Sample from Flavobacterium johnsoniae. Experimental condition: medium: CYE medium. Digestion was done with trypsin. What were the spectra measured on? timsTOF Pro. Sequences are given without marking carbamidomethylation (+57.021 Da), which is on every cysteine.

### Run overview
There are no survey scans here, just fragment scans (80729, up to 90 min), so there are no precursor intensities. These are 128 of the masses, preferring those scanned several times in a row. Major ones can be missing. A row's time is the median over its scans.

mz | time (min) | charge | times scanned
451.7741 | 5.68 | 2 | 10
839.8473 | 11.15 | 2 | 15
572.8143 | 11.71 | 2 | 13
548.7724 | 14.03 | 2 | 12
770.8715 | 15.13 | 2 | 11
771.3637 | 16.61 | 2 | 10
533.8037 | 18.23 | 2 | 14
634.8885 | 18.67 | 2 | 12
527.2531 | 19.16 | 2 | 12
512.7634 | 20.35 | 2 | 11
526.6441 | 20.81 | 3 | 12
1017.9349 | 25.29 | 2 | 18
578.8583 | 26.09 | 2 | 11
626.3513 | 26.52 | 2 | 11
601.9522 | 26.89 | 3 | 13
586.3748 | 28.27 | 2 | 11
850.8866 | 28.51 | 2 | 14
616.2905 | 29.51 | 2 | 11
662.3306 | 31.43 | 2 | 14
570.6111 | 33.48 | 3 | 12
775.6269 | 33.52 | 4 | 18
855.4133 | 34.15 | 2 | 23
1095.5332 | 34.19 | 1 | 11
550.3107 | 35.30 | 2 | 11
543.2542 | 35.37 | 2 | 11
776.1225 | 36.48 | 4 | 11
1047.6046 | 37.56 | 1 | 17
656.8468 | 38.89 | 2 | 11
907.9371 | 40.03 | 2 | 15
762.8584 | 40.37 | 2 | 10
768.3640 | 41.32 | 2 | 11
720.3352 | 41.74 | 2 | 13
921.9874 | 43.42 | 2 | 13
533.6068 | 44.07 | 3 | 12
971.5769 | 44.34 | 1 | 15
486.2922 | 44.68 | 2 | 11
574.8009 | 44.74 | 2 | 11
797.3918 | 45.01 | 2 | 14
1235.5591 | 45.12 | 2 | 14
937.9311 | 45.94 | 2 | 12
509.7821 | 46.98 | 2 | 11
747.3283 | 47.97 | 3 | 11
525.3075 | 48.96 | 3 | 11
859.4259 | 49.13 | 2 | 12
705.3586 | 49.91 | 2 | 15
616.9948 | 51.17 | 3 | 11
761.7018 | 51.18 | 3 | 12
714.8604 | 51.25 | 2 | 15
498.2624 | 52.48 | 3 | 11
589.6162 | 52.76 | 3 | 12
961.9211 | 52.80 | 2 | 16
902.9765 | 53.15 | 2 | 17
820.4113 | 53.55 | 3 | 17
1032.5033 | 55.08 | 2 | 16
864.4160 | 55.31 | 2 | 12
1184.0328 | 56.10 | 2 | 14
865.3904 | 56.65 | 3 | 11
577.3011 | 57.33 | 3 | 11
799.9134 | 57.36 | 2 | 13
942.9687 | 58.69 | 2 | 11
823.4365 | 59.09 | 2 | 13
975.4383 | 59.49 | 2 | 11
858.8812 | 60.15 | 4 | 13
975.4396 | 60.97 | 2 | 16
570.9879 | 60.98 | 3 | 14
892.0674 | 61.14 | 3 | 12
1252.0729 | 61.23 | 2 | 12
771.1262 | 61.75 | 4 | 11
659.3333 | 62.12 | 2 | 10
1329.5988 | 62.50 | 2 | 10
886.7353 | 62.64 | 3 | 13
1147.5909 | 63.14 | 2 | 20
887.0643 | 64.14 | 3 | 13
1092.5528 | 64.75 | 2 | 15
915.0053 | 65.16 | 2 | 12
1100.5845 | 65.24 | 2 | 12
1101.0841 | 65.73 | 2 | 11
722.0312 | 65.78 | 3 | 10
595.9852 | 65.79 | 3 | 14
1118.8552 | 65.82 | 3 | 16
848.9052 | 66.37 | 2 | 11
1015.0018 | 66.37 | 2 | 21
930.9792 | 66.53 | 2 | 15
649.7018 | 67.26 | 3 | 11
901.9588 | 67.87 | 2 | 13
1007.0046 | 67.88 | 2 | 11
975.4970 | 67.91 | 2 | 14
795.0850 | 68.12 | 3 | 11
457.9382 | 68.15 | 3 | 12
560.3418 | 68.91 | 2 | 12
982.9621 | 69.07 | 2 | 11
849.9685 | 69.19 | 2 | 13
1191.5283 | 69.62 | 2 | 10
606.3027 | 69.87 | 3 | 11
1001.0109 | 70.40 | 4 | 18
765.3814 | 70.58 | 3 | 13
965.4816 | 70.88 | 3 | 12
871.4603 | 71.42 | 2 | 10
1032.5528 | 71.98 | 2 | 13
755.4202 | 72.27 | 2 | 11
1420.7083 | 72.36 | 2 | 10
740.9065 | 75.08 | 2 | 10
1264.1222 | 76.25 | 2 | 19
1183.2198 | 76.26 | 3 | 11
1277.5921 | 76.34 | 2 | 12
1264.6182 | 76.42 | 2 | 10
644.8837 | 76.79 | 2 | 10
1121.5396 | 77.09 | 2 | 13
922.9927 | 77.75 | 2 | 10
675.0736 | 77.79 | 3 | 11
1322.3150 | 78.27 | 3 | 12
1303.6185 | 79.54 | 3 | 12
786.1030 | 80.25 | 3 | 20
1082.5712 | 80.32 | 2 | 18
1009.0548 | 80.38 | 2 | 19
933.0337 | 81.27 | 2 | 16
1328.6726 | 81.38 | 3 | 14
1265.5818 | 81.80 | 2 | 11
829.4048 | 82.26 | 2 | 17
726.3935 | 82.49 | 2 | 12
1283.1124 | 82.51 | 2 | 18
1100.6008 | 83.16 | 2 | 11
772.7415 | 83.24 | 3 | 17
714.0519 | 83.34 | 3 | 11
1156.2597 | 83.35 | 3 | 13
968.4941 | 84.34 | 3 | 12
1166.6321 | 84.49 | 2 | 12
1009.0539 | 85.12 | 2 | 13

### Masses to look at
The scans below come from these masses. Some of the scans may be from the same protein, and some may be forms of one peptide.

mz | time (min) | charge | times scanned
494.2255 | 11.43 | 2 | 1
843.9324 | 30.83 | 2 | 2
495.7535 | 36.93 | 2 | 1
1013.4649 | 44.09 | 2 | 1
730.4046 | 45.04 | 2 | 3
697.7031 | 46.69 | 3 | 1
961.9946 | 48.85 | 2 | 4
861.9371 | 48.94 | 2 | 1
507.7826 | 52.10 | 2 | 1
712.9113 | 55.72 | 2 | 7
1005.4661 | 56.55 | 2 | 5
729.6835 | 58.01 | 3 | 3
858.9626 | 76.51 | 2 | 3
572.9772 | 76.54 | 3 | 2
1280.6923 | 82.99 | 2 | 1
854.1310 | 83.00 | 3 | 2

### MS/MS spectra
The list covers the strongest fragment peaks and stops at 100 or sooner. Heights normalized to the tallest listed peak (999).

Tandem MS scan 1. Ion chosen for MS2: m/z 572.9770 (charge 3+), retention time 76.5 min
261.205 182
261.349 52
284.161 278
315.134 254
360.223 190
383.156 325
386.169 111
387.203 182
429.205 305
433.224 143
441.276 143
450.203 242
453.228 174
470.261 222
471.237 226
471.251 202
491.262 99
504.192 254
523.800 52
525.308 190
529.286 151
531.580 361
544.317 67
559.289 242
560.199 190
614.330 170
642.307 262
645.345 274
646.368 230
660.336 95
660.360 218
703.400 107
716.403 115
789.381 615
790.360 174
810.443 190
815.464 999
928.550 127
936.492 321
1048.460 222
Peak labels: 315.134 internal-ANE, 386.169 internal-AANE, 453.228 b4-H2O+, 471.251 b4+, 642.307 b6+, 645.345 y6+, 716.403 y7+, 789.381 b7+, 815.464 y8+, 928.550 y9+
Suggested sequence: IEEVGNFLVAANEALK (90%)
Protein: Multifunctional fusion protein (secDF, Q5I6C2)

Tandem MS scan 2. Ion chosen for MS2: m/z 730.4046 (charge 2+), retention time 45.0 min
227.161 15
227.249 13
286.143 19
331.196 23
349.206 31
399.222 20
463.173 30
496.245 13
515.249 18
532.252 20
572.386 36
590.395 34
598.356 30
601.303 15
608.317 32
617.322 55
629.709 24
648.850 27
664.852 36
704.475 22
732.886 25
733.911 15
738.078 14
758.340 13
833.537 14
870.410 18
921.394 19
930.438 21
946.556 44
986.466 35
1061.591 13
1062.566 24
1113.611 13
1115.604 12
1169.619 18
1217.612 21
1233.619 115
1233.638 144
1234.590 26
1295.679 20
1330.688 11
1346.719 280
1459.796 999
Peak labels: 286.143 internal-LGD, 331.196 y3-H2O+, 349.206 y3+, 399.222 b4+, 496.245 b5-H2O+, 572.386 y5-H2O+, 590.395 y5+, 608.317 y11-H2O++, 617.322 y11++, 648.850 b12-NH3++, 664.852 y12-H2O++, 870.410 b8+, 946.556 y8+, 1061.591 y9+, 1233.638 y11+, 1295.679 b12-H2O+, 1346.719 y12+, 1459.796 precursor+
Suggested sequence: ILGDDDQLKITTK (99%)
Protein: Multifunctional fusion protein (secDF, Q5I6C2)

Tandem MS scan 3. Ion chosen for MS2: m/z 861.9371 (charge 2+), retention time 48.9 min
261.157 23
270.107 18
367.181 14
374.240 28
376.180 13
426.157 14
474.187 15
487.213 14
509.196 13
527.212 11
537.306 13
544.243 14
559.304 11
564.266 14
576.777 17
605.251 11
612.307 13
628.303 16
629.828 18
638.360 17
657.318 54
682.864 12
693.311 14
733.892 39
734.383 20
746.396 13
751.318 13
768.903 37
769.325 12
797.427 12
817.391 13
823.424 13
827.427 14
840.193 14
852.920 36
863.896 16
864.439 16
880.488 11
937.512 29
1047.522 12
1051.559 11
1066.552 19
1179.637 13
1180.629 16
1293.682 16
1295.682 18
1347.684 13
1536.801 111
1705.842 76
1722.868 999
Peak labels: 261.157 y2+, 374.240 y3+, 527.212 b6-NH3+, 537.306 y4+, 544.243 b6+, 638.360 y5+, 657.318 b7+, 682.864 y12++, 768.903 y14++, 852.920 precursor-H2O++, 880.488 y7+, 937.512 y8+, 1066.552 y9+, 1179.637 y10+, 1293.682 y11+, 1347.684 y12-NH3+, 1536.801 y14+, 1722.868 precursor+
Suggested sequence: ADATANLEGNKTYLNK (99%)
Protein: Multifunctional fusion protein (secDF, Q5I6C2)

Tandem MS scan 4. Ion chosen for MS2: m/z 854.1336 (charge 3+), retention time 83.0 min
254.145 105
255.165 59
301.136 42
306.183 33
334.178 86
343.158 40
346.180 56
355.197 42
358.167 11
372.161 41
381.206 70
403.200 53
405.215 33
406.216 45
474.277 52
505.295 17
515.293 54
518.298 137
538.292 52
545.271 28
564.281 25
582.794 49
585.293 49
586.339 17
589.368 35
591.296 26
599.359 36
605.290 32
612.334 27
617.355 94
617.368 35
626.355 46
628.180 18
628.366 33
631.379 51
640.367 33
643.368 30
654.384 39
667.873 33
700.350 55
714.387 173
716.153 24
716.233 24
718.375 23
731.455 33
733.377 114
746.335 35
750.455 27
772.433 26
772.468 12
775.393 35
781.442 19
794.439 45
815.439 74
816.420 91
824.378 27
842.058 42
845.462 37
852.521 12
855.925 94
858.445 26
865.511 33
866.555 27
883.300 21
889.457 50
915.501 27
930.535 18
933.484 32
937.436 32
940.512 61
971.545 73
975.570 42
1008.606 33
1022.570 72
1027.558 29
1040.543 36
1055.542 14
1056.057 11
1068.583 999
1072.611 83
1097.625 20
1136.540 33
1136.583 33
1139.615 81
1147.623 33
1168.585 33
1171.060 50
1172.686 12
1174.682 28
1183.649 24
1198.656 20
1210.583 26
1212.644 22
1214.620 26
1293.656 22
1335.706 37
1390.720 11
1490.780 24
Peak labels: 306.183 a3+, 334.178 b3+, 355.197 internal-PGVT, 405.215 b4+, 518.298 b5+, 589.368 a6+, 599.359 b6-H2O+, 617.368 b6+, 714.387 y8+, 815.439 y9+, 845.462 b8+, 858.445 y18++, 971.545 y11+, 1068.583 y12+, 1072.611 b10+, 1139.615 y13+
Suggested sequence: GYIAIVLDNIVYSAPGVTSGPIAGGR (90%)
Protein: Multifunctional fusion protein (secDF, Q5I6C2)

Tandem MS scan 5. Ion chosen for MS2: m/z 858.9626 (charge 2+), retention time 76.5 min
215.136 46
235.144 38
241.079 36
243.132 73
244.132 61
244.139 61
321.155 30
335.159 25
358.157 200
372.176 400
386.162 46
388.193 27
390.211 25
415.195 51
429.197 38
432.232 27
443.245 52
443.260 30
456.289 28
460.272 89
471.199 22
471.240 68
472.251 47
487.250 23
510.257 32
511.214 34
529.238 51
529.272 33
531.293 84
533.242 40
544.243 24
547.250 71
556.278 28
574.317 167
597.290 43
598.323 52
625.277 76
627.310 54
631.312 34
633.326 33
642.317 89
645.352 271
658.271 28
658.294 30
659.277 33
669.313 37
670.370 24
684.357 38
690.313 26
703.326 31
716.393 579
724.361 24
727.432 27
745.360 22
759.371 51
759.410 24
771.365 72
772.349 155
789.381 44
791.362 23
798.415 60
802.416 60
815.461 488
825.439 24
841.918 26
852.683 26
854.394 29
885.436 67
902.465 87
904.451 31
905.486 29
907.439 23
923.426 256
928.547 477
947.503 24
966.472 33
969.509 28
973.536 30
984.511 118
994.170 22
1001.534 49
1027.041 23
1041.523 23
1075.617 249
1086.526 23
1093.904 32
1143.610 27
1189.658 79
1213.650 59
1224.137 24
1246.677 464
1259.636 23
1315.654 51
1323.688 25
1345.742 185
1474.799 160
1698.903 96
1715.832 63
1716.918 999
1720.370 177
The same neutral mass as scan 1, at another charge and at about the same time. Shared peaks include scan 1's b4+, b6+, b7+, y6+, y7+, y8+ and y9+.
Peak labels: 215.136 a2+, 243.132 b2+, 372.176 b3+, 443.245 y4-NH3+, 460.272 y4+, 471.240 b4+, 510.257 b5-H2O+, 574.317 y5+, 625.277 b6-NH3+, 642.317 b6+, 645.352 y6+, 716.393 y7+, 771.365 b7-H2O+, 772.349 b7-NH3+, 789.381 b7+, 802.416 y15++, 815.461 y8+, 885.436 b8-NH3+, 902.465 b8+, 928.547 y9+, 973.536 a9+, 984.511 b9-NH3+, 1001.534 b9+, 1075.617 y10+, 1143.610 b11+, 1189.658 y11+, 1246.677 y12+, 1345.742 y13+, 1474.799 y14+, 1716.918 precursor+
Suggested sequence: IEEVGNFLVAANEALK (99%)
Protein: Multifunctional fusion protein (secDF, Q5I6C2)

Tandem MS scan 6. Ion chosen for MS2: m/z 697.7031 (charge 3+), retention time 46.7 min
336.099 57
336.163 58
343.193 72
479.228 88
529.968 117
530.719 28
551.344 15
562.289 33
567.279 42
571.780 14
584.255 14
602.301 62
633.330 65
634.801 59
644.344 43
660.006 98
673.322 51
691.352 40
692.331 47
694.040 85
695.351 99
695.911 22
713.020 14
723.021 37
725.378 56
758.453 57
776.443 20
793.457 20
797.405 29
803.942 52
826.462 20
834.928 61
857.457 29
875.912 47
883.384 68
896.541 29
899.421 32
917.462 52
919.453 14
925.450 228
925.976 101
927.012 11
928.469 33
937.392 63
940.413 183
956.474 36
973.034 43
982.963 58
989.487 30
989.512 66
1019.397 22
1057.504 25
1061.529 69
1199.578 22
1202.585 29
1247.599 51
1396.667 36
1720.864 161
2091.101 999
Peak labels: 551.344 y4+, 633.330 y10++, 660.006 y17+++, 725.378 y12++, 776.443 y6-NH3+, 793.457 y6+, 826.462 b8+, 834.928 b15++, 925.450 y16++, 989.512 y17++, 1199.578 b11+, 1720.864 y15+, 2091.101 precursor+
Suggested sequence: IKEDGVAIDEEVNQKLYK (99%)
Protein: Multifunctional fusion protein (secDF, Q5I6C2)

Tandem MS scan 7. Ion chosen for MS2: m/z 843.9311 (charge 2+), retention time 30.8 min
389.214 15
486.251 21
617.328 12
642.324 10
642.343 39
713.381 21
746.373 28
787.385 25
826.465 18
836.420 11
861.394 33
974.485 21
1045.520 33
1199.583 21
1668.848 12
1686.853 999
Against scan 6, this peptide measures about 404.24 Da lighter. Shared peaks include that scan's b8+ and b11+. Shifted by that mass, divided by the ion's charge: that scan's y6+ to 389.214 (y3+ here), y17++ to 787.385 (y14++ here).
Peak labels: 389.214 y3+, 486.251 b4+, 617.328 y5+, 642.343 b6+, 713.381 b7+, 746.373 y6+, 787.385 y14++, 826.465 b8+, 861.394 y7+, 974.485 y8+, 1045.520 y9+, 1199.583 b11+, 1686.853 precursor+
Suggested sequence: IKEDGVAIDEEVNQK (99%)
Protein: Multifunctional fusion protein (secDF, Q5I6C2)

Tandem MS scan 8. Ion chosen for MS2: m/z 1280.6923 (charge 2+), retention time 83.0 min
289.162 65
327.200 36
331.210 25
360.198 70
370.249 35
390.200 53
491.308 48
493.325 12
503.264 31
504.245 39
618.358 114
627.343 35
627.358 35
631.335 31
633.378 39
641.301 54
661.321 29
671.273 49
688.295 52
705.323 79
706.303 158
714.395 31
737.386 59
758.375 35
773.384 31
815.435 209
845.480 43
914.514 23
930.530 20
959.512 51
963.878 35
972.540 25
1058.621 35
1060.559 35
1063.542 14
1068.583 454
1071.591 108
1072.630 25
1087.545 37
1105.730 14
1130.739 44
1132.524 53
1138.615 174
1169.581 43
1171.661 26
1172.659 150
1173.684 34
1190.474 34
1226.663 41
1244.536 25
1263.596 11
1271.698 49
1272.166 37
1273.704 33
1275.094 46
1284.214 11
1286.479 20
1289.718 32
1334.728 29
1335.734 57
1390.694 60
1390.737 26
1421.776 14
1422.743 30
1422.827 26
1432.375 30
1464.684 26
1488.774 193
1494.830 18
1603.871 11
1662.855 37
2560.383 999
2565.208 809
The same neutral mass as scan 4, in a different charge state and at about the same time. Recurring here: scan 4's b8+, y8+, y9+ and y12+.
Peak labels: 289.162 y3+, 360.198 y4+, 627.358 y7+, 714.395 y8+, 815.435 y9+, 845.480 b8+, 914.514 y10+, 959.512 b9+, 1068.583 y12+, 1171.661 b11+, 1226.663 y14+, 1271.698 precursor-H2O++, 1272.166 precursor-NH3++, 1334.728 b12+, 1421.776 b13+, 1488.774 y16+, 2560.383 precursor+
Suggested sequence: GYIAIVLDNIVYSAPGVTSGPIAGGR (99%)
Protein: Multifunctional fusion protein (secDF, Q5I6C2)

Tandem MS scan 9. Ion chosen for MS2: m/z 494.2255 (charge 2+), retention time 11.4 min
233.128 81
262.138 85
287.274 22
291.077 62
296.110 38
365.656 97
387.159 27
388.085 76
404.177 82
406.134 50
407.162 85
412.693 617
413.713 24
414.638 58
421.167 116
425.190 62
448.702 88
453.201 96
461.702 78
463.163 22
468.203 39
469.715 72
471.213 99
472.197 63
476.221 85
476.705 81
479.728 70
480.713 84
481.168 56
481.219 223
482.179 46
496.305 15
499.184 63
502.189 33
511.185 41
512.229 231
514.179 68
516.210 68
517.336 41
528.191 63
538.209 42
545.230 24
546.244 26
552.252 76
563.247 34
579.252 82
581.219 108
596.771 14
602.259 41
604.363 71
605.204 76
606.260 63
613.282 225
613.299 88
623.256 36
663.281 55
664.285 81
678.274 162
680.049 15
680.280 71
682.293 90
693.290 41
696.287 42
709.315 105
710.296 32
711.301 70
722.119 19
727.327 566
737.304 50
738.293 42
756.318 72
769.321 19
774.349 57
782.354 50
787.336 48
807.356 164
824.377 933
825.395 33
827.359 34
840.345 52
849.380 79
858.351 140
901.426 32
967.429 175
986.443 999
Peak labels: 233.128 a2+, 262.138 y2+, 404.177 y7-NH3++, 412.693 y7++, 512.229 y4+, 545.230 b5-H2O+, 563.247 b5+, 613.282 y5+, 678.274 internal-PNTSYD, 709.315 y6-H2O+, 710.296 y6-NH3+, 727.327 y6+, 807.356 y7-NH3+, 824.377 y7+
Suggested sequence: YPNTSYDK (99%)
Protein: Multifunctional fusion protein (secDF, Q5I6C2)

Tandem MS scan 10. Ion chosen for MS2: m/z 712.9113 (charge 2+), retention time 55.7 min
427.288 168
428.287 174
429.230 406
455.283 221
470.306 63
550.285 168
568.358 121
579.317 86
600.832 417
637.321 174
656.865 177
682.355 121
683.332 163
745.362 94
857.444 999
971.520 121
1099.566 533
Peak labels: 427.288 a4+, 429.230 y8++, 455.283 b4+, 550.285 y10++, 568.358 b5+, 857.444 y8+, 1099.566 y10+
Suggested sequence: ILVELPGAKDVDR (90%)
Protein: Multifunctional fusion protein (secDF, Q5I6C2)

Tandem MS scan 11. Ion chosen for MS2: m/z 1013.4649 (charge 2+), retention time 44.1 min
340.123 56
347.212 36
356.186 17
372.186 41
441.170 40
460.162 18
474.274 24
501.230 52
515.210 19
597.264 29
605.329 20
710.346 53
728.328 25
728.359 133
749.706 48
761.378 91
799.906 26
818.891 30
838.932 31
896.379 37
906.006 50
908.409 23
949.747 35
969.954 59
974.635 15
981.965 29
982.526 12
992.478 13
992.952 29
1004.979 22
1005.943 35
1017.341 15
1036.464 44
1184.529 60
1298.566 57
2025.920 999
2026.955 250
Peak labels: 474.274 y4+, 501.230 b5+, 597.264 b7-H2O+, 710.346 b8-H2O+, 728.359 b8+, 761.378 y7+, 908.409 y8+, 969.954 y18++, 1036.464 y9+, 1298.566 y11+, 2025.920 precursor+
Suggested sequence: SLQGDGGIDFQM[+15.9949]TDAQAQK (90%)
Protein: Multifunctional fusion protein (secDF, Q5I6C2)

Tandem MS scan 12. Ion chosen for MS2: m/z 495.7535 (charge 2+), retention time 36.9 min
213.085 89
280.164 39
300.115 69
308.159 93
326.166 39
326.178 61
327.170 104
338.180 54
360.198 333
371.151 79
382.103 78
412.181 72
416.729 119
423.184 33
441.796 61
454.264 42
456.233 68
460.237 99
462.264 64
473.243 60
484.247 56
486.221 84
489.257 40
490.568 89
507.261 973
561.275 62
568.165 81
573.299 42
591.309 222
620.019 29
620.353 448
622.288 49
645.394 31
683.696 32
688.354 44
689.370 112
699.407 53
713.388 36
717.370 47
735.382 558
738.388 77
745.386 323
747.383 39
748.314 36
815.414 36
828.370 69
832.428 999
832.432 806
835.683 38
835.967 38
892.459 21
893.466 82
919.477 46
Peak labels: 360.198 y3+, 371.151 b4+, 460.237 y8++, 473.243 internal-PDIF, 484.247 b5+, 489.257 y4-H2O+, 507.261 y4+, 620.353 y5+, 717.370 y6-H2O+, 735.382 y6+, 815.414 y7-NH3+, 832.432 y7+, 919.477 y8+
Suggested sequence: ASPDIFANR (99%)
Protein: Multifunctional fusion protein (secDF, Q5I6C2)

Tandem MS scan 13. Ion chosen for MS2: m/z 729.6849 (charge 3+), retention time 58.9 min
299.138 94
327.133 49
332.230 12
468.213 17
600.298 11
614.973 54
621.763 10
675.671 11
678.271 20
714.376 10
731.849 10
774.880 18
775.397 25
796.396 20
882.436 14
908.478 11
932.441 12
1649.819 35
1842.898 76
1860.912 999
Peak labels: 299.138 a2+, 327.133 b2+, 332.230 y3+, 678.271 internal-PNTSYD, 774.880 y13++, 882.436 y15++, 908.478 y8+, 1649.819 y14+, 1842.898 y16-H2O+, 1860.912 y16+
Suggested sequence: YYPNTSYDKFINSFDGKK (90%)
Protein: Multifunctional fusion protein (secDF, Q5I6C2)

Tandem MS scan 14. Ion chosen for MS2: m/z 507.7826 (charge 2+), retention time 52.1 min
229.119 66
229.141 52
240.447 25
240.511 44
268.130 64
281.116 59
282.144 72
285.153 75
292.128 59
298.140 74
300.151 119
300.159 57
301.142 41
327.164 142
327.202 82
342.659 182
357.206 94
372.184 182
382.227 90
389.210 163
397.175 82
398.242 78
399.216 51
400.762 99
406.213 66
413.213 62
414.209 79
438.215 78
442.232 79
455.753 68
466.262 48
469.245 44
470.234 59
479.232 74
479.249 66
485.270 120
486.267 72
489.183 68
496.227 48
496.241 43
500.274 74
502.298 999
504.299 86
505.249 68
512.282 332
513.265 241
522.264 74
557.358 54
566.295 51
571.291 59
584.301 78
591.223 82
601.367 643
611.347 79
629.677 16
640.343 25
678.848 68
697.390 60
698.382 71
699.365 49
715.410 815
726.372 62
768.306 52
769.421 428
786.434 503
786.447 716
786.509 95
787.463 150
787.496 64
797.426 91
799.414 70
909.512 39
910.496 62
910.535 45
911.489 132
Peak labels: 229.119 b2+, 282.144 b3-H2O+, 300.159 b3+, 327.202 internal-NVL, 372.184 y4-NH3+, 389.210 y4+, 397.175 b4-NH3+, 398.242 internal-LANV, 485.270 y5-NH3+, 496.241 b5-NH3+, 502.298 y5+, 513.265 b5+, 601.367 y6+, 698.382 y7-NH3+, 715.410 y7+, 769.421 y8-NH3+, 786.447 y8+
Suggested sequence: DLANVLNAGK (99%)
Protein: Multifunctional fusion protein (secDF, Q5I6C2)

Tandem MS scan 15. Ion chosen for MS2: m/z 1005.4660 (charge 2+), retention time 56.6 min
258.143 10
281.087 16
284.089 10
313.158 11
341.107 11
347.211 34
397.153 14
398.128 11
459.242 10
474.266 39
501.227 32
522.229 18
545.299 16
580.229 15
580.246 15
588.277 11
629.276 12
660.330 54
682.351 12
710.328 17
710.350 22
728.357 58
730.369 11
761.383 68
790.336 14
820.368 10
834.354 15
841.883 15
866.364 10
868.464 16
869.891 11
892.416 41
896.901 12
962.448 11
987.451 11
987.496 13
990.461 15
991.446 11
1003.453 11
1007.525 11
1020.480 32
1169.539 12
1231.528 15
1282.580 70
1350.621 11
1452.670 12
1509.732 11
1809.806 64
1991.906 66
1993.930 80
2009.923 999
Relative to scan 11, this peptide measures about 16.00 Da lighter. Shared peaks include that scan's b5+, b8+, y4+ and y7+. Moved by the same mass: scan 11's y8+ to 892.416, y9+ to 1020.480, y11+ to 1282.580.
Peak labels: 258.143 y2-NH3+, 474.266 y4+, 501.227 b5+, 545.299 y5+, 660.330 y6+, 710.350 b8-H2O+, 728.357 b8+, 761.383 y7+, 892.416 y8+, 896.901 y17-NH3++, 990.461 b10+, 1003.453 y9-NH3+, 1020.480 y9+, 1231.528 b12-H2O+, 1282.580 y11+, 1350.621 b13+, 1452.670 y13+, 1809.806 y17+, 2009.923 precursor+
Suggested sequence: SLQGDGGIDFQMTDAQAQK (99%)
Protein: Multifunctional fusion protein (secDF, Q5I6C2)

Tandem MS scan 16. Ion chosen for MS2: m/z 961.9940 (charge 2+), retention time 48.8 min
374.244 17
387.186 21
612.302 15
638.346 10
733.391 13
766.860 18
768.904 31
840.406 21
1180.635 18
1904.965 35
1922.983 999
Compared with scan 3, the neutral mass is about 200.11 Da heavier. Shared peaks include that scan's y3+, y5+ and y14++.
Peak labels: 374.244 y3+, 387.186 b4+, 612.302 b7-H2O+, 638.346 y5+, 733.391 y13++, 766.860 b15-NH3++, 768.904 y14++, 840.406 b9-NH3+, 1922.983 precursor+
Suggested sequence: SLADATANLEGNKTYLNK (60%) or anything else (40%)
Protein: Multifunctional fusion protein (secDF, Q5I6C2), if the peptide is right

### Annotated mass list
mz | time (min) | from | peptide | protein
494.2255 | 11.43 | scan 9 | YPNTSYDK | secDF
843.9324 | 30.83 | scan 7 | IKEDGVAIDEEVNQK | secDF
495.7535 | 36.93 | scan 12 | ASPDIFANR | secDF
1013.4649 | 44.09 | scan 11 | SLQGDGGIDFQM[+15.9949]TDAQAQK | secDF
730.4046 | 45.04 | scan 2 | ILGDDDQLKITTK | secDF
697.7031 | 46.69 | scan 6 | IKEDGVAIDEEVNQKLYK | secDF
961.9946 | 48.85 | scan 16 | SLADATANLEGNKTYLNK (uncertain) | secDF, if the peptide is right
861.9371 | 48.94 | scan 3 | ADATANLEGNKTYLNK | secDF
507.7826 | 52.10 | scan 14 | DLANVLNAGK | secDF
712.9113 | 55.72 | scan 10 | ILVELPGAKDVDR | secDF
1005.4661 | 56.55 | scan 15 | SLQGDGGIDFQMTDAQAQK | secDF
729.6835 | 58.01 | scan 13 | YYPNTSYDKFINSFDGKK | secDF
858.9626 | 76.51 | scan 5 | IEEVGNFLVAANEALK | secDF
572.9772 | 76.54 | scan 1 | IEEVGNFLVAANEALK | secDF
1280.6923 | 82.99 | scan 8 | GYIAIVLDNIVYSAPGVTSGPIAGGR | secDF
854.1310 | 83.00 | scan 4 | GYIAIVLDNIVYSAPGVTSGPIAGGR | secDF

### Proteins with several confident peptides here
- Scans 1, 2, 3, 4, 5, 6, 7, 8, 9, 10, 11, 12, 13, 14 and 15: 12 peptides of Multifunctional fusion protein (secDF, Q5I6C2). These scans cover residues 115-130, 146-173, 213-225, 244-259, 421-446, 460-469, 740-752, 755-772 and 777-794 of its 991 residues. Scan 16 may belong here too.